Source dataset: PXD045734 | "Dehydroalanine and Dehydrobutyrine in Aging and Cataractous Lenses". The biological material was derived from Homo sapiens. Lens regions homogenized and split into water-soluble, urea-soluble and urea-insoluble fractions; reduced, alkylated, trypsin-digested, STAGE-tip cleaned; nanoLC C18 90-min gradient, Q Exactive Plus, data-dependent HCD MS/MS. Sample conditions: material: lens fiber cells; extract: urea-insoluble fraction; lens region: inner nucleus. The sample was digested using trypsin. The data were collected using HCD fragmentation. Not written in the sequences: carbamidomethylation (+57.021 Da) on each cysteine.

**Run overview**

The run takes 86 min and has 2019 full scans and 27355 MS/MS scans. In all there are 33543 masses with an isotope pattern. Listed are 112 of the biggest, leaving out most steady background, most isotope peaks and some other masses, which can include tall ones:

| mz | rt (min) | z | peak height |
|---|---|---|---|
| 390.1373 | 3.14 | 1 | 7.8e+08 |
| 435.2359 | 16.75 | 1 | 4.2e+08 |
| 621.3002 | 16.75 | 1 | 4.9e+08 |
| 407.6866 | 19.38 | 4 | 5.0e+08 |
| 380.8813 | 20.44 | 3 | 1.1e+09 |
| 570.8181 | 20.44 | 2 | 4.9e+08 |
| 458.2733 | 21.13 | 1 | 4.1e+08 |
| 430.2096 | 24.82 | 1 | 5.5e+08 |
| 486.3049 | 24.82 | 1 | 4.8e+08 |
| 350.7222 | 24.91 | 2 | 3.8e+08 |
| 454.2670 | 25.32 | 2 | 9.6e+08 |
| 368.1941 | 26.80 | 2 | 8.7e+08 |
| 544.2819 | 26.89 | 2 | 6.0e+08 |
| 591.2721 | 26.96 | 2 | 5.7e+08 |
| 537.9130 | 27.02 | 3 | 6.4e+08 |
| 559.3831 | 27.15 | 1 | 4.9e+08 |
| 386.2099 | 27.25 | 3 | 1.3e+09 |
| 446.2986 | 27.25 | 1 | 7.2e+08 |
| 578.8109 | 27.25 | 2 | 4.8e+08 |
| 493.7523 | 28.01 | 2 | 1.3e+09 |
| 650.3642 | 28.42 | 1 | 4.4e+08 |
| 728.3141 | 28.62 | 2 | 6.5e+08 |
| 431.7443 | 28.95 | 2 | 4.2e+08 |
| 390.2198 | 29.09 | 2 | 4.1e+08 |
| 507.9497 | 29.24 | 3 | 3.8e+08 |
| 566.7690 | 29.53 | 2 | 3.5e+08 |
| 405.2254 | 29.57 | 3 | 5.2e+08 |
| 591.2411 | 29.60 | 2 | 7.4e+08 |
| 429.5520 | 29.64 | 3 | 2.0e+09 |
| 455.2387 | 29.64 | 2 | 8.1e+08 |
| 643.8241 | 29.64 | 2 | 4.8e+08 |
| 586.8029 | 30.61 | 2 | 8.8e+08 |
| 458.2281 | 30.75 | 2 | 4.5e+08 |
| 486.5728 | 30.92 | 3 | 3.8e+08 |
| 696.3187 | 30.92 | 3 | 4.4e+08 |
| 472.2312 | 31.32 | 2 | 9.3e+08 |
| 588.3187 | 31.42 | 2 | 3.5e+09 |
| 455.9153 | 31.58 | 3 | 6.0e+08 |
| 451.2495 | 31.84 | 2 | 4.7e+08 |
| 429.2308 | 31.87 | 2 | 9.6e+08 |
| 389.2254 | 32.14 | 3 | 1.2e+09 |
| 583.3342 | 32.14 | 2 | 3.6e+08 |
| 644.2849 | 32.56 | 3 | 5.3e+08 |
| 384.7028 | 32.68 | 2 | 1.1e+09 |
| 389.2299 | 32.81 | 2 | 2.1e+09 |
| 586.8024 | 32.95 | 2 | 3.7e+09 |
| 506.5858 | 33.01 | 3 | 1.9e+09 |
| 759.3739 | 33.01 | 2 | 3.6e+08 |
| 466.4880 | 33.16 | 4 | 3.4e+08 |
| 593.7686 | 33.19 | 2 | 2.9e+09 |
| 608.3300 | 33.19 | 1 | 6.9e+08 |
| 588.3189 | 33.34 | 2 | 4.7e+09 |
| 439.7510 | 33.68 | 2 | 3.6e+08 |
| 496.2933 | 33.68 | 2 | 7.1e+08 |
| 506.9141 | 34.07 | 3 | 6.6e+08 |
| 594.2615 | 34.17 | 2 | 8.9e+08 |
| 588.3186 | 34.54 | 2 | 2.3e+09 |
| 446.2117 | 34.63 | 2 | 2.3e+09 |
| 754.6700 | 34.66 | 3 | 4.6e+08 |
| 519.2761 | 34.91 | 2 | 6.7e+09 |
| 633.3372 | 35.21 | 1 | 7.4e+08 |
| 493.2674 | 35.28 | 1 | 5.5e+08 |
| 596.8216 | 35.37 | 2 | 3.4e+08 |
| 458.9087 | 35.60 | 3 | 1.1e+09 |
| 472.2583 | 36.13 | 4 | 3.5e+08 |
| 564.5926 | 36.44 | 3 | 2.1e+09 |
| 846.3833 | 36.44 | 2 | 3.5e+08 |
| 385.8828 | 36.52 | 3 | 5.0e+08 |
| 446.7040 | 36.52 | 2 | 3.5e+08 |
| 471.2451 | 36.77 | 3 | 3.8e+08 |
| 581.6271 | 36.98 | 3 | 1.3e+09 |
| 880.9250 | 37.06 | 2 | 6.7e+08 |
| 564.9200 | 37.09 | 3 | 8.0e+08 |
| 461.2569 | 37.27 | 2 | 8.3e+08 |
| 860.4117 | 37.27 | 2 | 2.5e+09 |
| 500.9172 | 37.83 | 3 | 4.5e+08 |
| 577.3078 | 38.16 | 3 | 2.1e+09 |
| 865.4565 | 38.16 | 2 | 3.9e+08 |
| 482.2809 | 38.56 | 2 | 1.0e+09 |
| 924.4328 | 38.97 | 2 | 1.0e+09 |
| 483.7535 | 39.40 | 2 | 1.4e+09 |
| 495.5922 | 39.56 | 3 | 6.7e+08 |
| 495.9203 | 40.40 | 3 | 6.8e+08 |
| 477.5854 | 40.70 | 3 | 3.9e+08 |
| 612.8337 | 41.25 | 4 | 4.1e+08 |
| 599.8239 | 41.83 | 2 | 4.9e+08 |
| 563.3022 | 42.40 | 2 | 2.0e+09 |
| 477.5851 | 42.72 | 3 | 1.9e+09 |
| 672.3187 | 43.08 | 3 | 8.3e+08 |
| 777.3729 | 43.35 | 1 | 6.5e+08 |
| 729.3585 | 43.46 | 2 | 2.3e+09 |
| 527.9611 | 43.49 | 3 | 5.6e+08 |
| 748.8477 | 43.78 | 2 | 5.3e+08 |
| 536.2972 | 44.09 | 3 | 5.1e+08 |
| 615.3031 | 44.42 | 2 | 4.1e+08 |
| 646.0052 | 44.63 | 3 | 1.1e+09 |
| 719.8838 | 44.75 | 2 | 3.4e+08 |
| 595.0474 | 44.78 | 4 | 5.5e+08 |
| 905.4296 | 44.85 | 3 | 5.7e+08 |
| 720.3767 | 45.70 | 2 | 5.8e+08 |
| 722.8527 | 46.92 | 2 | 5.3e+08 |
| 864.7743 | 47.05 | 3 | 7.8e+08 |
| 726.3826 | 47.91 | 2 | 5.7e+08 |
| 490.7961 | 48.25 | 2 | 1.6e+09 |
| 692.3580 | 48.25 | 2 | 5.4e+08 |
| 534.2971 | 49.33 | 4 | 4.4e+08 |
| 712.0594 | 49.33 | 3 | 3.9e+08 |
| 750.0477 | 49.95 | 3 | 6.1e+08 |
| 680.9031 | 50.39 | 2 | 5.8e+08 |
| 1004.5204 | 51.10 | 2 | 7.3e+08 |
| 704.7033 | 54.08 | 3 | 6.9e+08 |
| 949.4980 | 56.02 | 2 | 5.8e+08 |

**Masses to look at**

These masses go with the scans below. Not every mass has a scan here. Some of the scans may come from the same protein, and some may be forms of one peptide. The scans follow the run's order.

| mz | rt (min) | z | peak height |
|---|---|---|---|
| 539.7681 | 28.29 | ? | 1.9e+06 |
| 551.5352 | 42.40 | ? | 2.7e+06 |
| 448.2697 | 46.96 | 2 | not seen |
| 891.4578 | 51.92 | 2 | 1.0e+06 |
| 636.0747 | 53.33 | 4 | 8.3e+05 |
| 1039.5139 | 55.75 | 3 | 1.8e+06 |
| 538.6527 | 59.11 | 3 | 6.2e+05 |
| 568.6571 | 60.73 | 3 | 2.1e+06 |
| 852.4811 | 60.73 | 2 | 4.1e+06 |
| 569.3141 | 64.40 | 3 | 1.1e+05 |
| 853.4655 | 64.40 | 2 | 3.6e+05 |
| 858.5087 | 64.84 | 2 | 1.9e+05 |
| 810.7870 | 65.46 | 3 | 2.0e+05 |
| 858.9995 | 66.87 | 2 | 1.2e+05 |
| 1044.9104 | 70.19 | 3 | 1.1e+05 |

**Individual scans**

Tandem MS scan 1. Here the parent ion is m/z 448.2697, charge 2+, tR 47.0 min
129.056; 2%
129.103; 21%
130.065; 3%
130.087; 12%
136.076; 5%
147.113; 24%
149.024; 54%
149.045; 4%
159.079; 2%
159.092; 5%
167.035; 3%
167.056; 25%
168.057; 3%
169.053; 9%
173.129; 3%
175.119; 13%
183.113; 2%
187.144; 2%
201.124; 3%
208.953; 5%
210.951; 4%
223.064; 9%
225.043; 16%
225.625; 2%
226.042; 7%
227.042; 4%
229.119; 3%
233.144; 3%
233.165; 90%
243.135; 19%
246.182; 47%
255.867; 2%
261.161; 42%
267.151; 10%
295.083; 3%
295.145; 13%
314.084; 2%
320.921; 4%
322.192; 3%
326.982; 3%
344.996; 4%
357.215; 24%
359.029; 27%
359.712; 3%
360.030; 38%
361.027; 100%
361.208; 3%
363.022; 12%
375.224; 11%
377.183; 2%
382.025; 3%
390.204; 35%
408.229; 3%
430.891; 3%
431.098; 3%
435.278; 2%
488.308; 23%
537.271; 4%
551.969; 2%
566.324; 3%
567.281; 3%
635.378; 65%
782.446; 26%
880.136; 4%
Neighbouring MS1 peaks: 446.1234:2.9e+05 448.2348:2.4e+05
Sequence: LFFLQ[Deamidated]VK [confident, 99%]
Source protein: Radixin (RDX, P35241) (or a close relative)
Peak identities:
129.056; 2% (none)
129.103; 21% (y1-H2O+)
130.065; 3% (none)
130.087; 12% (y1-NH3+)
136.076; 5% (none)
147.113; 24% (y1+)
149.024; 54% (none)
149.045; 4% (none)
159.079; 2% (none)
159.092; 5% (none)
167.035; 3% (none)
167.056; 25% (none)
168.057; 3% (none)
169.053; 9% (none)
173.129; 3% (none)
175.119; 13% (none)
183.113; 2% (none)
187.144; 2% (none)
201.124; 3% (none)
208.953; 5% (none)
210.951; 4% (none)
223.064; 9% (none)
225.043; 16% (none)
225.625; 2% (none)
226.042; 7% (none)
227.042; 4% (none)
229.119; 3% (none)
233.144; 3% (none)
233.165; 90% (a2+)
243.135; 19% (none)
246.182; 47% (y2+)
255.867; 2% (none)
261.161; 42% (b2+)
267.151; 10% (none)
295.083; 3% (none)
295.145; 13% (none)
314.084; 2% (none)
320.921; 4% (none)
322.192; 3% (none)
326.982; 3% (none)
344.996; 4% (none)
357.215; 24% (y3-H2O+)
359.029; 27% (none)
359.712; 3% (none)
360.030; 38% (none)
361.027; 100% (none)
361.208; 3% (none)
363.022; 12% (none)
375.224; 11% (y3+)
377.183; 2% (none)
382.025; 3% (none)
390.204; 35% (int(FLQ[Deamidated]))
408.229; 3% (b3+)
430.891; 3% (none)
431.098; 3% (none)
435.278; 2% (none)
488.308; 23% (y4+)
537.271; 4% (int(FFLQ[Deamidated]))
551.969; 2% (none)
566.324; 3% (none)
567.281; 3% (none)
635.378; 65% (y5+)
782.446; 26% (y6+)
880.136; 4% (none)

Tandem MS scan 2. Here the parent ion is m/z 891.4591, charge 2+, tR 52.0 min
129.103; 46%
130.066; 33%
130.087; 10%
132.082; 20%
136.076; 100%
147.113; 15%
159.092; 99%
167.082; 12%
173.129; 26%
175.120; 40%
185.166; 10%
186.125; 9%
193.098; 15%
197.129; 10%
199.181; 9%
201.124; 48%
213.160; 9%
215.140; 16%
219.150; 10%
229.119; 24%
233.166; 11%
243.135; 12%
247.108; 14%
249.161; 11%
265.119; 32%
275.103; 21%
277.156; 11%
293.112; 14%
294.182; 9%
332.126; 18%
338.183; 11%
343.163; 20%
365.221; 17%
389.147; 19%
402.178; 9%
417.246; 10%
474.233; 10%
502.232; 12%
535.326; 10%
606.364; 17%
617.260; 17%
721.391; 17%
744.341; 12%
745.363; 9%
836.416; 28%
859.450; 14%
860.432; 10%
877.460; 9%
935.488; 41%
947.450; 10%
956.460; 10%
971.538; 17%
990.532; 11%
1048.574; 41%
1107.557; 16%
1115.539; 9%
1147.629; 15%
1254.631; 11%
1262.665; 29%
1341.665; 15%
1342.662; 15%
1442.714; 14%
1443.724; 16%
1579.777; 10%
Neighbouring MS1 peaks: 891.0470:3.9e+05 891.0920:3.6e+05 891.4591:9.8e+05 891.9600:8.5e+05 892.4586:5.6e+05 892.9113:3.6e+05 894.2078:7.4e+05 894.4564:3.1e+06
Sequence: EYGGLDVLVN[Deamidated]N[Deamidated]AGIAFK [fairly confident, 90%]
Source protein: Carbonyl reductase [NADPH] 1 (CBR1, P16152)
Peak identities:
129.103; 46% (y1-H2O+)
130.066; 33% (none)
130.087; 10% (y1-NH3+)
132.082; 20% (none)
136.076; 100% (imm Y)
147.113; 15% (y1+)
159.092; 99% (none)
167.082; 12% (none)
173.129; 26% (none)
175.120; 40% (none)
185.166; 10% (none)
186.125; 9% (none)
193.098; 15% (none)
197.129; 10% (none)
199.181; 9% (none)
201.124; 48% (none)
213.160; 9% (none)
215.140; 16% (none)
219.150; 10% (none)
229.119; 24% (none)
233.166; 11% (none)
243.135; 12% (none)
247.108; 14% (none)
249.161; 11% (none)
265.119; 32% (a2+)
275.103; 21% (b2-H2O+)
277.156; 11% (y2-NH3+)
293.112; 14% (b2+)
294.182; 9% (y2+)
332.126; 18% (b3-H2O+)
338.183; 11% (none)
343.163; 20% (int(GGLD))
365.221; 17% (y3+)
389.147; 19% (b4-H2O+)
402.178; 9% (none)
417.246; 10% (none)
474.233; 10% (none)
502.232; 12% (b5-H2O+)
535.326; 10% (y5+)
606.364; 17% (y6+)
617.260; 17% (b6-H2O+)
721.391; 17% (y7+)
744.341; 12% (none)
745.363; 9% (none)
836.416; 28% (y8+)
859.450; 14% (none)
860.432; 10% (none)
877.460; 9% (none)
935.488; 41% (y9+)
947.450; 10% (none)
956.460; 10% (none)
971.538; 17% (none)
990.532; 11% (none)
1048.574; 41% (y10+)
1107.557; 16% (none)
1115.539; 9% (none)
1147.629; 15% (y11+)
1254.631; 11% (none)
1262.665; 29% (y12+)
1341.665; 15% (none)
1342.662; 15% (none)
1442.714; 14% (none)
1443.724; 16% (none)
1579.777; 10% (none)

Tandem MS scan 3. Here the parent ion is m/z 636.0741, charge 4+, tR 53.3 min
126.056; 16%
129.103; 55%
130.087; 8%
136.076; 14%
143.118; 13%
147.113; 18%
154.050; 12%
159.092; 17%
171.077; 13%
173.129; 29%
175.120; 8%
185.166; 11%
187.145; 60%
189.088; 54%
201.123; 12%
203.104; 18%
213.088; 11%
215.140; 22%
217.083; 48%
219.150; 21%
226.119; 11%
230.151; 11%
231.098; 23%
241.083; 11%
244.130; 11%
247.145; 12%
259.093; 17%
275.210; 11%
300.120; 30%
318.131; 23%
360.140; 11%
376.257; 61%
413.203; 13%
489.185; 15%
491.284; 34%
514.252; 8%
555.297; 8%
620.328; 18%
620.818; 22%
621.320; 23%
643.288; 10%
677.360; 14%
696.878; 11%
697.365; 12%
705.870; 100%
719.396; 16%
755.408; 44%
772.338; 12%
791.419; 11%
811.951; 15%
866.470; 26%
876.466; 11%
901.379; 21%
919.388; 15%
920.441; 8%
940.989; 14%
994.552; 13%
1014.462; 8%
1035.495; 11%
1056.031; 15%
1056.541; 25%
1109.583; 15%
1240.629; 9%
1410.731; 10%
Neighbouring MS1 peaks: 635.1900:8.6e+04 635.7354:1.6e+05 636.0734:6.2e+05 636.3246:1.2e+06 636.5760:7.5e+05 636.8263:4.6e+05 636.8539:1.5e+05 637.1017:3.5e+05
Sequence: SETITEEELVGLMN[Deamidated]KFVEDTKK [confident, 99%]
Source protein: Carbonyl reductase [NADPH] 1 (CBR1, P16152)
Peak identities:
126.056; 16% (none)
129.103; 55% (y1-H2O+)
130.087; 8% (y1-NH3+)
136.076; 14% (none)
143.118; 13% (none)
147.113; 18% (y1+)
154.050; 12% (none)
159.092; 17% (none)
171.077; 13% (none)
173.129; 29% (none)
175.120; 8% (none)
185.166; 11% (none)
187.145; 60% (int(TI-CO))
189.088; 54% (a2+)
201.123; 12% (none)
203.104; 18% (int(ET-CO))
213.088; 11% (int(ET-H2O))
215.140; 22% (int(TI))
217.083; 48% (b2+)
219.150; 21% (int(FV-CO))
226.119; 11% (none)
230.151; 11% (int(TK))
231.098; 23% (int(ET))
241.083; 11% (int(EE-H2O))
244.130; 11% (int(N[Deamidated]K))
247.145; 12% (int(FV))
259.093; 17% (int(EE))
275.210; 11% (y2+)
300.120; 30% (b3-H2O+)
318.131; 23% (b3+)
360.140; 11% (int(TEE))
376.257; 61% (y3+)
413.203; 13% (b4-H2O+)
489.185; 15% (int(TEEE))
491.284; 34% (y4+)
514.252; 8% (b5-H2O+)
555.297; 8% (y9++)
620.328; 18% (y5+)
620.818; 22% (y10++)
621.320; 23% (y10++ isotope)
643.288; 10% (none)
677.360; 14% (y11++)
696.878; 11% (none)
697.365; 12% (none)
705.870; 100% (y12++)
719.396; 16% (y6+)
755.408; 44% (y13++)
772.338; 12% (b7-H2O+)
791.419; 11% (none)
811.951; 15% (y14++)
866.470; 26% (y7+)
876.466; 11% (y15++)
901.379; 21% (b8-H2O+)
919.388; 15% (b8+)
920.441; 8% (none)
940.989; 14% (y16++)
994.552; 13% (y8+)
1014.462; 8% (b9-H2O+)
1035.495; 11% (none)
1056.031; 15% (y18++)
1056.541; 25% (y18++ isotope)
1109.583; 15% (y9+)
1240.629; 9% (y10+)
1410.731; 10% (y12+)

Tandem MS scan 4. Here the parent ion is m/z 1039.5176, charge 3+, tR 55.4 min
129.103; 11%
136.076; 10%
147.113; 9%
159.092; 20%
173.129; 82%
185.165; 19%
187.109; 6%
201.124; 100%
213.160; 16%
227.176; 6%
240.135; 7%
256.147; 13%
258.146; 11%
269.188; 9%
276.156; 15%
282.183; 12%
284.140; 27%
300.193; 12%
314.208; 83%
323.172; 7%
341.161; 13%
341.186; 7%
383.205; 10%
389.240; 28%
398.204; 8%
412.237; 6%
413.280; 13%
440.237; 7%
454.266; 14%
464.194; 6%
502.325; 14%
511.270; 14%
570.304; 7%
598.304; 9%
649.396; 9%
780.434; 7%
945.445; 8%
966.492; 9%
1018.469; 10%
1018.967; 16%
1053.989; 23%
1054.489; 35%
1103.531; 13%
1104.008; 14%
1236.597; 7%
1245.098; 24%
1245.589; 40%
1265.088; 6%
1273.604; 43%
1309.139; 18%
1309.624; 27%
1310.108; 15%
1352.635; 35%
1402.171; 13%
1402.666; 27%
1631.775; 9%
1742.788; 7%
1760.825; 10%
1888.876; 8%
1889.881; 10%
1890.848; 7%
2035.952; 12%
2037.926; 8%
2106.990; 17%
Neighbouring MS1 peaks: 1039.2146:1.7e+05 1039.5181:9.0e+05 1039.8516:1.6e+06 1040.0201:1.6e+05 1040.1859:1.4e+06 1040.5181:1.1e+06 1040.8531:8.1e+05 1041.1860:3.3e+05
Sequence: SLLSILQRSSESELCIETPKLTTSEEK with a calcium ion in place of two protons (+37.947 Da); the site is not settled [tentative, 40%]
Source protein: E3 ubiquitin-protein ligase HUWE1 (HUWE1, Q7Z6Z7), if the peptide is right
Peak identities:
129.103; 11% (y1-H2O+)
136.076; 10% (none)
147.113; 9% (y1+)
159.092; 20% (none)
173.129; 82% (a2+)
185.165; 19% (none)
187.109; 6% (none)
201.124; 100% (b2+)
213.160; 16% (none)
227.176; 6% (none)
240.135; 7% (none)
256.147; 13% (none)
258.146; 11% (y2-H2O+)
269.188; 9% (none)
276.156; 15% (y2+)
282.183; 12% (none)
284.140; 27% (none)
300.193; 12% (none)
314.208; 83% (b3+)
323.172; 7% (none)
341.161; 13% (none)
341.186; 7% (none)
383.205; 10% (none)
389.240; 28% (none)
398.204; 8% (none)
412.237; 6% (none)
413.280; 13% (none)
440.237; 7% (none)
454.266; 14% (none)
464.194; 6% (none)
502.325; 14% (none)
511.270; 14% (none)
570.304; 7% (none)
598.304; 9% (none)
649.396; 9% (none)
780.434; 7% (none)
945.445; 8% (none)
966.492; 9% (none)
1018.469; 10% (none)
1018.967; 16% (none)
1053.989; 23% (none)
1054.489; 35% (none)
1103.531; 13% (none)
1104.008; 14% (none)
1236.597; 7% (none)
1245.098; 24% (none)
1245.589; 40% (none)
1265.088; 6% (none)
1273.604; 43% (none)
1309.139; 18% (none)
1309.624; 27% (none)
1310.108; 15% (none)
1352.635; 35% (none)
1402.171; 13% (y24++)
1402.666; 27% (y24++ isotope)
1631.775; 9% (none)
1742.788; 7% (none)
1760.825; 10% (none)
1888.876; 8% (none)
1889.881; 10% (none)
1890.848; 7% (none)
2035.952; 12% (none)
2037.926; 8% (none)
2106.990; 17% (none)

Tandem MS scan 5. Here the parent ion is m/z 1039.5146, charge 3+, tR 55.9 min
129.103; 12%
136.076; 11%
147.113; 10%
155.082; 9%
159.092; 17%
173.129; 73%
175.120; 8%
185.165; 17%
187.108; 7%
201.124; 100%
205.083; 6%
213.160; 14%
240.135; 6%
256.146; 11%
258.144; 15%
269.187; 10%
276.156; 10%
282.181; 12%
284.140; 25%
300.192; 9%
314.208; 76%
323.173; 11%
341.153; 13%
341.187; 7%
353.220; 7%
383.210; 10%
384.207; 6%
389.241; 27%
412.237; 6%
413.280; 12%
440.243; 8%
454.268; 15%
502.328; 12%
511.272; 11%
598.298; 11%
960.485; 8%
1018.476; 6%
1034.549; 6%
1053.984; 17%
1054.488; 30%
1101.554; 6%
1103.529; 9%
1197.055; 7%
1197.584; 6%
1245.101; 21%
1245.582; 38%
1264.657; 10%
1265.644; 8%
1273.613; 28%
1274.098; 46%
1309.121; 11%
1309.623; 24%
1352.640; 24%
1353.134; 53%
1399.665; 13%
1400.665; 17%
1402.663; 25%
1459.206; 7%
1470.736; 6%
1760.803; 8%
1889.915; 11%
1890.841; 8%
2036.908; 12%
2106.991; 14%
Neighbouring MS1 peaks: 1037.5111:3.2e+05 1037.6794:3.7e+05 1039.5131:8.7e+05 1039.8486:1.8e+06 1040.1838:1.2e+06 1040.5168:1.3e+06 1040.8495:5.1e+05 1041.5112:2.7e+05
Sequence: SLLSILQRSSESELCIETPKLTTSEEK with a calcium ion in place of two protons (+37.947 Da) (unlocalised) [tentative, 40%]
Source protein: E3 ubiquitin-protein ligase HUWE1 (HUWE1, Q7Z6Z7), if the peptide is right
Peak identities:
129.103; 12% (y1-H2O+)
136.076; 11% (none)
147.113; 10% (y1+)
155.082; 9% (none)
159.092; 17% (none)
173.129; 73% (a2+)
175.120; 8% (none)
185.165; 17% (none)
187.108; 7% (none)
201.124; 100% (b2+)
205.083; 6% (none)
213.160; 14% (none)
240.135; 6% (none)
256.146; 11% (none)
258.144; 15% (y2-H2O+)
269.187; 10% (none)
276.156; 10% (y2+)
282.181; 12% (none)
284.140; 25% (none)
300.192; 9% (none)
314.208; 76% (b3+)
323.173; 11% (none)
341.153; 13% (none)
341.187; 7% (none)
353.220; 7% (none)
383.210; 10% (none)
384.207; 6% (none)
389.241; 27% (none)
412.237; 6% (none)
413.280; 12% (none)
440.243; 8% (none)
454.268; 15% (none)
502.328; 12% (none)
511.272; 11% (none)
598.298; 11% (none)
960.485; 8% (none)
1018.476; 6% (none)
1034.549; 6% (none)
1053.984; 17% (none)
1054.488; 30% (none)
1101.554; 6% (none)
1103.529; 9% (none)
1197.055; 7% (none)
1197.584; 6% (none)
1245.101; 21% (none)
1245.582; 38% (y21++)
1264.657; 10% (none)
1265.644; 8% (none)
1273.613; 28% (none)
1274.098; 46% (none)
1309.121; 11% (none)
1309.623; 24% (none)
1352.640; 24% (none)
1353.134; 53% (none)
1399.665; 13% (none)
1400.665; 17% (none)
1402.663; 25% (none)
1459.206; 7% (none)
1470.736; 6% (none)
1760.803; 8% (none)
1889.915; 11% (none)
1890.841; 8% (none)
2036.908; 12% (none)
2106.991; 14% (none)

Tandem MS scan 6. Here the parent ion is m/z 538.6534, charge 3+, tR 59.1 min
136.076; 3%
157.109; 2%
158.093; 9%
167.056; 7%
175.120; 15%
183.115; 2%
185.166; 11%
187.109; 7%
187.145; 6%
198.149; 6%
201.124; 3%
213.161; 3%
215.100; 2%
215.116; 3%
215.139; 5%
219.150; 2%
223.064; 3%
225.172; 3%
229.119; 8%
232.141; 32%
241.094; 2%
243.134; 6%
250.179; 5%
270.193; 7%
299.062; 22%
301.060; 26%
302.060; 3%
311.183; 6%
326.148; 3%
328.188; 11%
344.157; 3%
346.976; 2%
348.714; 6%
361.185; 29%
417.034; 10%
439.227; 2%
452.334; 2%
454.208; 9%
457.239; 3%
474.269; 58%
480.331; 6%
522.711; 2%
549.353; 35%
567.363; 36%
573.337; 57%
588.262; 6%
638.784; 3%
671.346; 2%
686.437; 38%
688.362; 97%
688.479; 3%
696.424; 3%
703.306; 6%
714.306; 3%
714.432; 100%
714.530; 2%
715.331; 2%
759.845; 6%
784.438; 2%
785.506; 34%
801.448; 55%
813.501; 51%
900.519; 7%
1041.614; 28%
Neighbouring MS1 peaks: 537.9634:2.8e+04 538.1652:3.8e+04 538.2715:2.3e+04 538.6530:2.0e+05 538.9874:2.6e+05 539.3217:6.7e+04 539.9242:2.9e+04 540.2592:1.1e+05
Sequence: RLPLSFVLDVLEGR [confident, 99%]
Source protein: Bifunctional peptidase and (3S)-lysyl hydroxylase JMJD7 (JMJD7, P0C870) (or a close relative)
Peak identities:
136.076; 3% (none)
157.109; 2% (y1-H2O+)
158.093; 9% (y1-NH3+)
167.056; 7% (none)
175.120; 15% (y1+)
183.115; 2% (int(LS-H2O))
185.166; 11% (int(VL-CO))
187.109; 7% (none)
187.145; 6% (none)
198.149; 6% (none)
201.124; 3% (int(LS))
213.161; 3% (int(VL))
215.100; 2% (none)
215.116; 3% (y2-NH3+)
215.139; 5% (int(LE-CO))
219.150; 2% (none)
223.064; 3% (none)
225.172; 3% (none)
229.119; 8% (int(LD))
232.141; 32% (y2+)
241.094; 2% (none)
243.134; 6% (int(LE))
250.179; 5% (none)
270.193; 7% (b2+)
299.062; 22% (none)
301.060; 26% (none)
302.060; 3% (none)
311.183; 6% (none)
326.148; 3% (none)
328.188; 11% (int(VLD))
344.157; 3% (y3-NH3+)
346.976; 2% (none)
348.714; 6% (b6-H2O++)
361.185; 29% (y3+)
417.034; 10% (none)
439.227; 2% (none)
452.334; 2% (a4+)
454.208; 9% (none)
457.239; 3% (y4-NH3+)
474.269; 58% (y4+)
480.331; 6% (b4+)
522.711; 2% (none)
549.353; 35% (b5-H2O+)
567.363; 36% (b5+)
573.337; 57% (y5+)
588.262; 6% (none)
638.784; 3% (none)
671.346; 2% (none)
686.437; 38% (a6+)
688.362; 97% (y6+)
688.479; 3% (none)
696.424; 3% (b6-H2O+)
703.306; 6% (none)
714.306; 3% (none)
714.432; 100% (b6+)
714.530; 2% (none)
715.331; 2% (none)
759.845; 6% (none)
784.438; 2% (none)
785.506; 34% (a7+)
801.448; 55% (y7+)
813.501; 51% (b7+)
900.519; 7% (y8+)
1041.614; 28% (b9+)

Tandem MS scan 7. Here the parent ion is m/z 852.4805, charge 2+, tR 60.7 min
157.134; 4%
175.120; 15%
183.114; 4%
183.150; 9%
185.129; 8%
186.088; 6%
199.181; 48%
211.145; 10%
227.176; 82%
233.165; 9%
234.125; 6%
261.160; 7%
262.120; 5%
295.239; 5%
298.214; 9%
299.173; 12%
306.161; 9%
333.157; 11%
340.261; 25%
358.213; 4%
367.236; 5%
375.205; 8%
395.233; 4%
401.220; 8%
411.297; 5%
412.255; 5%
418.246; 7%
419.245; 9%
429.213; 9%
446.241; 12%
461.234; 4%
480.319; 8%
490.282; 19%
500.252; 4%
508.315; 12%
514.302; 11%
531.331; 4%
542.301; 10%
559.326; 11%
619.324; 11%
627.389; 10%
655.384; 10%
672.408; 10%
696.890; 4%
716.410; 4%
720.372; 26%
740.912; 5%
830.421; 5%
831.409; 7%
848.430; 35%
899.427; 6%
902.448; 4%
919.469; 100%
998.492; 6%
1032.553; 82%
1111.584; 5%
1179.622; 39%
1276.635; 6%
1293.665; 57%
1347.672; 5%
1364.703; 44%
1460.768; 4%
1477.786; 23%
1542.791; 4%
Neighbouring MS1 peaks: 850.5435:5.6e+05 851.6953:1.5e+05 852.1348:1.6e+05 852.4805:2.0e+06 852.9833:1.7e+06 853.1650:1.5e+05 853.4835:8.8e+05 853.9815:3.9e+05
Sequence: ILLANFLAQTEALMR [confident, 99%]
Source protein: Glucose-6-phosphate isomerase (GPI, P06744)
Peak identities:
157.134; 4% (int(LA-CO))
175.120; 15% (y1+)
183.114; 4% (none)
183.150; 9% (none)
185.129; 8% (int(LA))
186.088; 6% (int(AN))
199.181; 48% (a2+)
211.145; 10% (none)
227.176; 82% (b2+)
233.165; 9% (int(FL-CO))
234.125; 6% (int(NF-CO))
261.160; 7% (int(FL))
262.120; 5% (int(NF))
295.239; 5% (none)
298.214; 9% (int(LLA))
299.173; 12% (int(LAN))
306.161; 9% (y2+)
333.157; 11% (int(ANF))
340.261; 25% (b3+)
358.213; 4% (none)
367.236; 5% (none)
375.205; 8% (int(NFL))
395.233; 4% (none)
401.220; 8% (none)
411.297; 5% (b4+)
412.255; 5% (int(LLAN))
418.246; 7% (none)
419.245; 9% (y3+)
429.213; 9% (none)
446.241; 12% (int(LANF))
461.234; 4% (none)
480.319; 8% (none)
490.282; 19% (y4+)
500.252; 4% (none)
508.315; 12% (b5-NH3+)
514.302; 11% (none)
531.331; 4% (none)
542.301; 10% (none)
559.326; 11% (none)
619.324; 11% (y5+)
627.389; 10% (none)
655.384; 10% (b6-NH3+)
672.408; 10% (b6+)
696.890; 4% (none)
716.410; 4% (none)
720.372; 26% (y6+)
740.912; 5% (none)
830.421; 5% (y7-H2O+)
831.409; 7% (y7-NH3+)
848.430; 35% (y7+)
899.427; 6% (none)
902.448; 4% (y8-NH3+)
919.469; 100% (y8+)
998.492; 6% (none)
1032.553; 82% (y9+)
1111.584; 5% (none)
1179.622; 39% (y10+)
1276.635; 6% (y11-NH3+)
1293.665; 57% (y11+)
1347.672; 5% (y12-NH3+)
1364.703; 44% (y12+)
1460.768; 4% (y13-NH3+)
1477.786; 23% (y13+)
1542.791; 4% (none)

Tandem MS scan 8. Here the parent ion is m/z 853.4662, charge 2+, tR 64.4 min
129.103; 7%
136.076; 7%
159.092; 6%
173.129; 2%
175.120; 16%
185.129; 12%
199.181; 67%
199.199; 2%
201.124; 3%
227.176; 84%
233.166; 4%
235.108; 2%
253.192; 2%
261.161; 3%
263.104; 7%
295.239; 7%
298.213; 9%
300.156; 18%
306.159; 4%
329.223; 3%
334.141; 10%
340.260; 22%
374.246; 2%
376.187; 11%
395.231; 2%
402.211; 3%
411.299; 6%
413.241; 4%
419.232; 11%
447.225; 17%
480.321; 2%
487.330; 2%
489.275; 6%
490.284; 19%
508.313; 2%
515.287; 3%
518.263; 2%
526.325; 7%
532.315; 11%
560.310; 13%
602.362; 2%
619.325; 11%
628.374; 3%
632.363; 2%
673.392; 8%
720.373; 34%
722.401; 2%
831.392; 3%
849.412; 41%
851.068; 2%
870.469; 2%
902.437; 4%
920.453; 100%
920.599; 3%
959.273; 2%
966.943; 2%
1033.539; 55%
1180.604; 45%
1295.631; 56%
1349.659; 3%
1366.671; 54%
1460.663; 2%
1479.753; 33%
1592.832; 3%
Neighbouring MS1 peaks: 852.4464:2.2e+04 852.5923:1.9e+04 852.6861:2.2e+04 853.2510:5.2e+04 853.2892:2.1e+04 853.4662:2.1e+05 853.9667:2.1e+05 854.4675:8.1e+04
Against scan 7, the neutral mass is about 1.97 Da heavier. Shared peaks include that scan's b2+, b3+, b4+, y1+, y2+, y4+, y5+ and y6+. Shifted by that mass: that scan's y11+ to 1295.631, y12+ to 1366.671, y13+ to 1479.753.
Sequence: ILLAN[Deamidated]FLAQ[Deamidated]TEALMR [confident, 99%]
Source protein: Glucose-6-phosphate isomerase (GPI, P06744)
Peak identities:
129.103; 7% (none)
136.076; 7% (none)
159.092; 6% (none)
173.129; 2% (none)
175.120; 16% (y1+)
185.129; 12% (int(LA))
199.181; 67% (a2+)
199.199; 2% (none)
201.124; 3% (none)
227.176; 84% (b2+)
233.166; 4% (int(FL-CO))
235.108; 2% (int(N[Deamidated]F-CO))
253.192; 2% (none)
261.161; 3% (int(FL))
263.104; 7% (int(N[Deamidated]F))
295.239; 7% (none)
298.213; 9% (int(LLA))
300.156; 18% (int(LAN[Deamidated]))
306.159; 4% (y2+)
329.223; 3% (none)
334.141; 10% (int(AN[Deamidated]F))
340.260; 22% (b3+)
374.246; 2% (none)
376.187; 11% (int(N[Deamidated]FL))
395.231; 2% (none)
402.211; 3% (none)
411.299; 6% (b4+)
413.241; 4% (int(LLAN[Deamidated]))
419.232; 11% (none)
447.225; 17% (int(LAN[Deamidated]F))
480.321; 2% (none)
487.330; 2% (none)
489.275; 6% (none)
490.284; 19% (y4+)
508.313; 2% (b5-H2O+)
515.287; 3% (none)
518.263; 2% (none)
526.325; 7% (b5+)
532.315; 11% (none)
560.310; 13% (none)
602.362; 2% (none)
619.325; 11% (y5+)
628.374; 3% (none)
632.363; 2% (none)
673.392; 8% (b6+)
720.373; 34% (y6+)
722.401; 2% (none)
831.392; 3% (none)
849.412; 41% (y7+)
851.068; 2% (none)
870.469; 2% (none)
902.437; 4% (y8-H2O+)
920.453; 100% (y8+)
920.599; 3% (none)
959.273; 2% (none)
966.943; 2% (none)
1033.539; 55% (y9+)
1180.604; 45% (y10+)
1295.631; 56% (y11+)
1349.659; 3% (none)
1366.671; 54% (y12+)
1460.663; 2% (none)
1479.753; 33% (y13+)
1592.832; 3% (y14+)

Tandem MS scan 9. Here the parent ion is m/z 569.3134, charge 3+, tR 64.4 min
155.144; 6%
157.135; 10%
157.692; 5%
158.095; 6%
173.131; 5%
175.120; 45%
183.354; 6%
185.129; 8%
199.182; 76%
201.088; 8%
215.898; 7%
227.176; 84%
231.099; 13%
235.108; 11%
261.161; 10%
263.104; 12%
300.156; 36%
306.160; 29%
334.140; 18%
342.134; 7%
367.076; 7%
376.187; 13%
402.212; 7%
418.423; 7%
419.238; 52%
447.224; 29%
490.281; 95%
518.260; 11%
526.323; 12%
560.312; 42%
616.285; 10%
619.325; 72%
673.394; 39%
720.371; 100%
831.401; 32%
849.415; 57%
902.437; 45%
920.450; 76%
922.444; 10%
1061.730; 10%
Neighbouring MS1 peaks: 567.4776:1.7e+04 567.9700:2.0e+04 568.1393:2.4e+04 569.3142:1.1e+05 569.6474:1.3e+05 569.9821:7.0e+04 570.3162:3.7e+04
Same neutral mass as scan 8, at another charge and at about the same time. Shared peaks include scan 8's b6+, y1+, y2+, y4+, y5+, y6+, y7+ and y8+.
Sequence: ILLAN[Deamidated]FLAQ[Deamidated]TEALMR [fairly confident, 95%]
Source protein: Glucose-6-phosphate isomerase (GPI, P06744)
Peak identities:
155.144; 6% (none)
157.135; 10% (int(LA-CO))
157.692; 5% (none)
158.095; 6% (y1-NH3+)
173.131; 5% (none)
175.120; 45% (y1+)
183.354; 6% (none)
185.129; 8% (int(LA))
199.182; 76% (a2+)
201.088; 8% (int(AQ[Deamidated]))
215.898; 7% (none)
227.176; 84% (b2+)
231.099; 13% (int(Q[Deamidated]T))
235.108; 11% (int(N[Deamidated]F-CO))
261.161; 10% (int(FL))
263.104; 12% (int(N[Deamidated]F))
300.156; 36% (int(LAN[Deamidated]))
306.160; 29% (y2+)
334.140; 18% (int(AN[Deamidated]F))
342.134; 7% (none)
367.076; 7% (none)
376.187; 13% (int(N[Deamidated]FL))
402.212; 7% (none)
418.423; 7% (none)
419.238; 52% (none)
447.224; 29% (int(LAN[Deamidated]F))
490.281; 95% (y4+)
518.260; 11% (none)
526.323; 12% (b5+)
560.312; 42% (none)
616.285; 10% (none)
619.325; 72% (y5+)
673.394; 39% (b6+)
720.371; 100% (y6+)
831.401; 32% (y7-H2O+)
849.415; 57% (y7+)
902.437; 45% (y8-H2O+)
920.450; 76% (y8+)
922.444; 10% (none)
1061.730; 10% (none)

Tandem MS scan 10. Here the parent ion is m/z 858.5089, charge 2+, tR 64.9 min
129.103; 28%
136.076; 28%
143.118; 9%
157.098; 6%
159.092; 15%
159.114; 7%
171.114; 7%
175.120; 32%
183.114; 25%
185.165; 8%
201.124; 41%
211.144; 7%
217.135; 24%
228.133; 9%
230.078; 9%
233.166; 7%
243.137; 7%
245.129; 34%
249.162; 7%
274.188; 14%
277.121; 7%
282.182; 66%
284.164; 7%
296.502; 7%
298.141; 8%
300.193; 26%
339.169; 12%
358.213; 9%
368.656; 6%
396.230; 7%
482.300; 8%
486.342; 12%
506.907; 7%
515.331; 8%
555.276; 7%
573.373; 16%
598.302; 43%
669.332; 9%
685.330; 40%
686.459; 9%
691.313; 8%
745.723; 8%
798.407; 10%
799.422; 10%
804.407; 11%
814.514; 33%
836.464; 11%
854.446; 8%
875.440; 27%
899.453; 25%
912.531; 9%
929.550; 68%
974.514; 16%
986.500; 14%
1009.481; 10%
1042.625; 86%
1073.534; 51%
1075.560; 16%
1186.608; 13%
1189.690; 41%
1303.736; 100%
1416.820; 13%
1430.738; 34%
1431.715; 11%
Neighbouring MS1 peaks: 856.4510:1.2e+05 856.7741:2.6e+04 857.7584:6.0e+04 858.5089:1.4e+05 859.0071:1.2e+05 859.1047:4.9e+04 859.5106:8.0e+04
Sequence: ISVINFLDQLSLVVR [confident, 99%]
Source protein: EKC/KEOPS complex subunit LAGE3 (LAGE3, Q14657)
Peak identities:
129.103; 28% (none)
136.076; 28% (none)
143.118; 9% (none)
157.098; 6% (none)
159.092; 15% (none)
159.114; 7% (none)
171.114; 7% (none)
175.120; 32% (y1+)
183.114; 25% (b2-H2O+)
185.165; 8% (none)
201.124; 41% (b2+)
211.144; 7% (none)
217.135; 24% (none)
228.133; 9% (int(IN))
230.078; 9% (none)
233.166; 7% (none)
243.137; 7% (none)
245.129; 34% (none)
249.162; 7% (none)
274.188; 14% (y2+)
277.121; 7% (none)
282.182; 66% (b3-H2O+)
284.164; 7% (none)
296.502; 7% (none)
298.141; 8% (none)
300.193; 26% (b3+)
339.169; 12% (none)
358.213; 9% (none)
368.656; 6% (none)
396.230; 7% (none)
482.300; 8% (none)
486.342; 12% (y4+)
506.907; 7% (none)
515.331; 8% (none)
555.276; 7% (none)
573.373; 16% (y5+)
598.302; 43% (none)
669.332; 9% (none)
685.330; 40% (none)
686.459; 9% (y6+)
691.313; 8% (none)
745.723; 8% (none)
798.407; 10% (none)
799.422; 10% (none)
804.407; 11% (none)
814.514; 33% (y7+)
836.464; 11% (none)
854.446; 8% (none)
875.440; 27% (none)
899.453; 25% (none)
912.531; 9% (none)
929.550; 68% (y8+)
974.514; 16% (none)
986.500; 14% (none)
1009.481; 10% (none)
1042.625; 86% (y9+)
1073.534; 51% (none)
1075.560; 16% (none)
1186.608; 13% (none)
1189.690; 41% (y10+)
1303.736; 100% (y11+)
1416.820; 13% (y12+)
1430.738; 34% (none)
1431.715; 11% (none)

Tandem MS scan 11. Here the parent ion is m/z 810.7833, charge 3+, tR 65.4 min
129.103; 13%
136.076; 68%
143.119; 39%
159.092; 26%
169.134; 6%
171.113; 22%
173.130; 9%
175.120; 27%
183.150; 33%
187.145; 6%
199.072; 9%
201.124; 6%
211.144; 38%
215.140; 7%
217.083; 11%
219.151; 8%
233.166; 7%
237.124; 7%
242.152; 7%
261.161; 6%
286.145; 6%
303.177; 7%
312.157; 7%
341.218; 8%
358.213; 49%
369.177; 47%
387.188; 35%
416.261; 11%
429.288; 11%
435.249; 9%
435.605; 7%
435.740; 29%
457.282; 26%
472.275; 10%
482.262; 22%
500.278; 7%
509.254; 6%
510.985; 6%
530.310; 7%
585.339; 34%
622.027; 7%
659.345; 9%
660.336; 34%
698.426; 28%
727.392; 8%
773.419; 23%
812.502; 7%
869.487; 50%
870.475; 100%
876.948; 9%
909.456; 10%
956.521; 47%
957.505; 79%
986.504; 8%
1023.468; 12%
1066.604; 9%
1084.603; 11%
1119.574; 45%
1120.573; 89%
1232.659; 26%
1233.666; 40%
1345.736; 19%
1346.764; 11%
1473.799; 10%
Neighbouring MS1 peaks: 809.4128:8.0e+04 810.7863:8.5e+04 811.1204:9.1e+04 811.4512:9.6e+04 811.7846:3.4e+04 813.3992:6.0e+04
Sequence: GLN[Deamidated]TIPLFVQLLYSPIEN[Deamidated]IQR [fairly confident, 95%]
Source protein: Catenin beta-1 (CTNNB1, P35222)
Peak identities:
129.103; 13% (none)
136.076; 68% (imm Y)
143.119; 39% (a2+)
159.092; 26% (none)
169.134; 6% (none)
171.113; 22% (b2+)
173.130; 9% (none)
175.120; 27% (y1+)
183.150; 33% (int(IP-CO))
187.145; 6% (int(TI-CO))
199.072; 9% (int(N[Deamidated]T-H2O))
201.124; 6% (none)
211.144; 38% (int(IP))
215.140; 7% (int(TI))
217.083; 11% (int(N[Deamidated]T))
219.151; 8% (none)
233.166; 7% (int(LF-CO))
237.124; 7% (none)
242.152; 7% (int(QL))
261.161; 6% (int(LF))
286.145; 6% (b3+)
303.177; 7% (y2+)
312.157; 7% (none)
341.218; 8% (int(VQL))
358.213; 49% (int(PLF))
369.177; 47% (b4-H2O+)
387.188; 35% (b4+)
416.261; 11% (y3+)
429.288; 11% (none)
435.249; 9% (none)
435.605; 7% (none)
435.740; 29% (y7++)
457.282; 26% (int(PLFV))
472.275; 10% (none)
482.262; 22% (b5-H2O+)
500.278; 7% (b5+)
509.254; 6% (none)
510.985; 6% (none)
530.310; 7% (none)
585.339; 34% (int(PLFVQ))
622.027; 7% (none)
659.345; 9% (none)
660.336; 34% (y5+)
698.426; 28% (int(PLFVQL))
727.392; 8% (none)
773.419; 23% (y6+)
812.502; 7% (none)
869.487; 50% (none)
870.475; 100% (y7+)
876.948; 9% (none)
909.456; 10% (none)
956.521; 47% (none)
957.505; 79% (y8+)
986.504; 8% (none)
1023.468; 12% (none)
1066.604; 9% (b10-H2O+)
1084.603; 11% (b10+)
1119.574; 45% (none)
1120.573; 89% (y9+)
1232.659; 26% (none)
1233.666; 40% (y10+)
1345.736; 19% (none)
1346.764; 11% (y11+)
1473.799; 10% (none)

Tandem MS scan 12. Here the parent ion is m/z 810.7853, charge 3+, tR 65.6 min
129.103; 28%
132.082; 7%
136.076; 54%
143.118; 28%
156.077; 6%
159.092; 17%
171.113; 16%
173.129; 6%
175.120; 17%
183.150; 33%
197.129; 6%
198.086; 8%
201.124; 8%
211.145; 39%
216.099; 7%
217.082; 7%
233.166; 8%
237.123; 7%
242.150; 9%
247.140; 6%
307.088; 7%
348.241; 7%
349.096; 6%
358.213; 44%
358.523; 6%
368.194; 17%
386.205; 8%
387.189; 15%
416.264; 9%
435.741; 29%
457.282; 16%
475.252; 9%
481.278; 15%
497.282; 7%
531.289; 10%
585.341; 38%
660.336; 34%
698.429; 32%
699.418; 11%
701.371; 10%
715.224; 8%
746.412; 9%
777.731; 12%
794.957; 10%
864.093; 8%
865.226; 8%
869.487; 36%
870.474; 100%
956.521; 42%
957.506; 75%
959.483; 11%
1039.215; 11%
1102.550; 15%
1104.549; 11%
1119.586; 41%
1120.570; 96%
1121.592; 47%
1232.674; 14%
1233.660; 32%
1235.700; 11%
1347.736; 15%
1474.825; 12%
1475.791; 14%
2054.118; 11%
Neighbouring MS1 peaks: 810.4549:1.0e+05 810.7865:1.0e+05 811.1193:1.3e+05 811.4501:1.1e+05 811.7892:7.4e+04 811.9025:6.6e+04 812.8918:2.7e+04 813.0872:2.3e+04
The same precursor as scan 11 and at about the same time. A modification may sit on another residue here, which would move the fragments between the two sites. Shared peaks include that scan's y1+, y3+, y5+, y7+, y7++, y8+, y9+ and y10+.
Sequence: GLNTIPLFVQ[Deamidated]LLYSPIEN[Deamidated]IQR [fairly confident, 85%] / GLNTIPLFVQLLYSPIEN[Deamidated]IQR at M+1 [doubtful, 5%]
Source protein: Catenin beta-1 (CTNNB1, P35222)
Peak identities (best match):
129.103; 28% (none)
132.082; 7% (none)
136.076; 54% (imm Y)
143.118; 28% (a2+)
156.077; 6% (none)
159.092; 17% (none)
171.113; 16% (b2+)
173.129; 6% (none)
175.120; 17% (y1+)
183.150; 33% (int(IP-CO))
197.129; 6% (none)
198.086; 8% (int(NT-H2O))
201.124; 8% (none)
211.145; 39% (int(IP))
216.099; 7% (int(NT))
217.082; 7% (none)
233.166; 8% (none)
237.123; 7% (none)
242.150; 9% (int(IQ))
247.140; 6% (none)
307.088; 7% (none)
348.241; 7% (none)
349.096; 6% (none)
358.213; 44% (a4+)
358.523; 6% (none)
368.194; 17% (b4-H2O+)
386.205; 8% (b4+)
387.189; 15% (none)
416.264; 9% (y3+)
435.741; 29% (y7++)
457.282; 16% (int(PLFV))
475.252; 9% (none)
481.278; 15% (b5-H2O+)
497.282; 7% (none)
531.289; 10% (y4+)
585.341; 38% (none)
660.336; 34% (y5+)
698.429; 32% (none)
699.418; 11% (none)
701.371; 10% (none)
715.224; 8% (none)
746.412; 9% (none)
777.731; 12% (none)
794.957; 10% (none)
864.093; 8% (none)
865.226; 8% (none)
869.487; 36% (none)
870.474; 100% (y7+)
956.521; 42% (none)
957.506; 75% (y8+)
959.483; 11% (none)
1039.215; 11% (none)
1102.550; 15% (y9-H2O+)
1104.549; 11% (none)
1119.586; 41% (none)
1120.570; 96% (y9+)
1121.592; 47% (none)
1232.674; 14% (none)
1233.660; 32% (y10+)
1235.700; 11% (none)
1347.736; 15% (none)
1474.825; 12% (none)
1475.791; 14% (y12+)
2054.118; 11% (none)

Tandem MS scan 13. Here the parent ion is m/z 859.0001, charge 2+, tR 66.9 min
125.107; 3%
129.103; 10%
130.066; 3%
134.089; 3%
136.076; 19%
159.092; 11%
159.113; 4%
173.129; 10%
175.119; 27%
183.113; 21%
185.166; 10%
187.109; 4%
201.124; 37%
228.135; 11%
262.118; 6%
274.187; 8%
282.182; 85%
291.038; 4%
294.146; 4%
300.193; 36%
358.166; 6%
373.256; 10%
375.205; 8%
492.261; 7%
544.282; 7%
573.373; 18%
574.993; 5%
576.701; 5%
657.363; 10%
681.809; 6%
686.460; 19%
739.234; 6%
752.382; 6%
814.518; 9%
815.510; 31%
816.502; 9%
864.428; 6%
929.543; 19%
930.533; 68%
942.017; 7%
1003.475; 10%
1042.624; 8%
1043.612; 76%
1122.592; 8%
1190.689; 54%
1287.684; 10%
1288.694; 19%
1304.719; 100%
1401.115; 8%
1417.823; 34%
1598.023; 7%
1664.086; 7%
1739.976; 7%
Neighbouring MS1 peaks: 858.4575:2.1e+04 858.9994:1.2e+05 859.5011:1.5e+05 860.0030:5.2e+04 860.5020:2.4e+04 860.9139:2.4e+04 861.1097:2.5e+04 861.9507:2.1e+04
Relative to scan 10, the neutral mass is about 0.98 Da heavier. Shared peaks include that scan's b2+, b3+, y1+, y2+, y5+ and y6+. Shifted by that mass: scan 10's y7+ to 815.510, y8+ to 930.533, y9+ to 1043.612, y10+ to 1190.689, y11+ to 1304.719.
Sequence: ISVINFLDQ[Deamidated]LSLVVR [confident, 98%]
Source protein: EKC/KEOPS complex subunit LAGE3 (LAGE3, Q14657)
Peak identities:
125.107; 3% (none)
129.103; 10% (none)
130.066; 3% (none)
134.089; 3% (none)
136.076; 19% (none)
159.092; 11% (none)
159.113; 4% (int(SV-CO))
173.129; 10% (a2+)
175.119; 27% (y1+)
183.113; 21% (b2-H2O+)
185.166; 10% (none)
187.109; 4% (int(SV))
201.124; 37% (b2+)
228.135; 11% (int(IN))
262.118; 6% (int(NF))
274.187; 8% (y2+)
282.182; 85% (b3-H2O+)
291.038; 4% (none)
294.146; 4% (none)
300.193; 36% (b3+)
358.166; 6% (none)
373.256; 10% (y3+)
375.205; 8% (int(INF))
492.261; 7% (none)
544.282; 7% (none)
573.373; 18% (y5+)
574.993; 5% (none)
576.701; 5% (none)
657.363; 10% (b6-NH3+)
681.809; 6% (none)
686.460; 19% (y6+)
739.234; 6% (none)
752.382; 6% (none)
814.518; 9% (none)
815.510; 31% (y7+)
816.502; 9% (none)
864.428; 6% (none)
929.543; 19% (none)
930.533; 68% (y8+)
942.017; 7% (none)
1003.475; 10% (none)
1042.624; 8% (none)
1043.612; 76% (y9+)
1122.592; 8% (none)
1190.689; 54% (y10+)
1287.684; 10% (y11-NH3+)
1288.694; 19% (none)
1304.719; 100% (y11+)
1401.115; 8% (none)
1417.823; 34% (y12+)
1598.023; 7% (none)
1664.086; 7% (none)
1739.976; 7% (none)

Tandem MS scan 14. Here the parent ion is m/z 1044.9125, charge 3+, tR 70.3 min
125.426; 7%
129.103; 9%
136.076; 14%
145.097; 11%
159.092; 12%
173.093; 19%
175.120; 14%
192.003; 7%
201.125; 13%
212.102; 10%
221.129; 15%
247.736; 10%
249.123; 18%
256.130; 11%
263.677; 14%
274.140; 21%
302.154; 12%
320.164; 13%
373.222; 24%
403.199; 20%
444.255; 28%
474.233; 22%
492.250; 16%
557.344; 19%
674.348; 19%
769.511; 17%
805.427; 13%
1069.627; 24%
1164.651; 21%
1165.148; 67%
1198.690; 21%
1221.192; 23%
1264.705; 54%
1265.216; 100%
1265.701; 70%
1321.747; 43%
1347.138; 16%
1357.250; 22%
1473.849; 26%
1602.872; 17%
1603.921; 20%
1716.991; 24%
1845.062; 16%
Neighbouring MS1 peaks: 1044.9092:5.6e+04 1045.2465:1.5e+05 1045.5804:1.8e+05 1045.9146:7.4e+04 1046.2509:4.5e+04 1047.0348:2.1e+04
Sequence: TATFAISILQ[Deamidated]QLEIEFKETQALVLAPTR [tentative, 50%] / TATFAISILQQ[Deamidated]LEIEFKETQALVLAPTR [tentative, 45%]
Source protein: Eukaryotic initiation factor 4A-II (EIF4A2, Q14240)
Peak identities (best match):
125.426; 7% (none)
129.103; 9% (none)
136.076; 14% (none)
145.097; 11% (a2+)
159.092; 12% (none)
173.093; 19% (b2+)
175.120; 14% (y1+)
192.003; 7% (none)
201.125; 13% (int(IS))
212.102; 10% (none)
221.129; 15% (int(TF-CO))
247.736; 10% (none)
249.123; 18% (int(TF))
256.130; 11% (b3-H2O+)
263.677; 14% (none)
274.140; 21% (b3+)
302.154; 12% (int(ATF-H2O))
320.164; 13% (int(ATF))
373.222; 24% (y3+)
403.199; 20% (b4-H2O+)
444.255; 28% (y4+)
474.233; 22% (b5-H2O+)
492.250; 16% (b5+)
557.344; 19% (y5+)
674.348; 19% (b7-H2O+)
769.511; 17% (none)
805.427; 13% (none)
1069.627; 24% (y10+)
1164.651; 21% (y20++)
1165.148; 67% (none)
1198.690; 21% (y11+)
1221.192; 23% (y21++)
1264.705; 54% (y22++)
1265.216; 100% (y22++ isotope)
1265.701; 70% (none)
1321.747; 43% (none)
1347.138; 16% (none)
1357.250; 22% (none)
1473.849; 26% (y13+)
1602.872; 17% (y14+)
1603.921; 20% (none)
1716.991; 24% (none)
1845.062; 16% (none)

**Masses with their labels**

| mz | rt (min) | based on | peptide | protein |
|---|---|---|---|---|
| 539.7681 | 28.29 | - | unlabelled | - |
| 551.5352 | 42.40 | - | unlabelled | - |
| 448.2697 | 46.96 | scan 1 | LFFLQ[Deamidated]VK | RDX (or a close relative) |
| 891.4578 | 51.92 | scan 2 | EYGGLDVLVN[Deamidated]N[Deamidated]AGIAFK | CBR1 |
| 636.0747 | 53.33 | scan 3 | SETITEEELVGLMN[Deamidated]KFVEDTKK | CBR1 |
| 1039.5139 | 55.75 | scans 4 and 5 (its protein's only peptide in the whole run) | SLLSILQRSSESELCIETPKLTTSEEK + a calcium ion in place of two protons (+37.947 Da) (site open) (only a guess) | HUWE1, if the peptide is right (rests on one peptide) |
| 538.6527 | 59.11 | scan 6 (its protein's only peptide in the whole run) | RLPLSFVLDVLEGR | JMJD7 (or a close relative) (rests on one peptide) |
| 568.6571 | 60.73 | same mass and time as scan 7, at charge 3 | ILLANFLAQTEALMR | GPI |
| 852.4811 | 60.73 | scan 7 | ILLANFLAQTEALMR | GPI |
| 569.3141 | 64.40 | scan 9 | ILLAN[Deamidated]FLAQ[Deamidated]TEALMR | GPI |
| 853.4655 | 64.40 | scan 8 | ILLAN[Deamidated]FLAQ[Deamidated]TEALMR | GPI |
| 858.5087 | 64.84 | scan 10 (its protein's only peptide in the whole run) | ISVINFLDQLSLVVR | LAGE3 (rests on one peptide) |
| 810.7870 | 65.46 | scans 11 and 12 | GLN[Deamidated]TIPLFVQLLYSPIEN[Deamidated]IQR | CTNNB1 |
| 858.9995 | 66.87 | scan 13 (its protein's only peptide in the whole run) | ISVINFLDQ[Deamidated]LSLVVR | LAGE3 (rests on one peptide) |
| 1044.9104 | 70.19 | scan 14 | TATFAISILQ[Deamidated]QLEIEFKETQALVLAPTR (site uncertain) | EIF4A2 |

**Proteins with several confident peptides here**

- Scans 2 and 3: 2 peptides of Carbonyl reductase [NADPH] 1 (CBR1, P16152). These scans cover residues 80-96 and 160-181 of its 277 residues.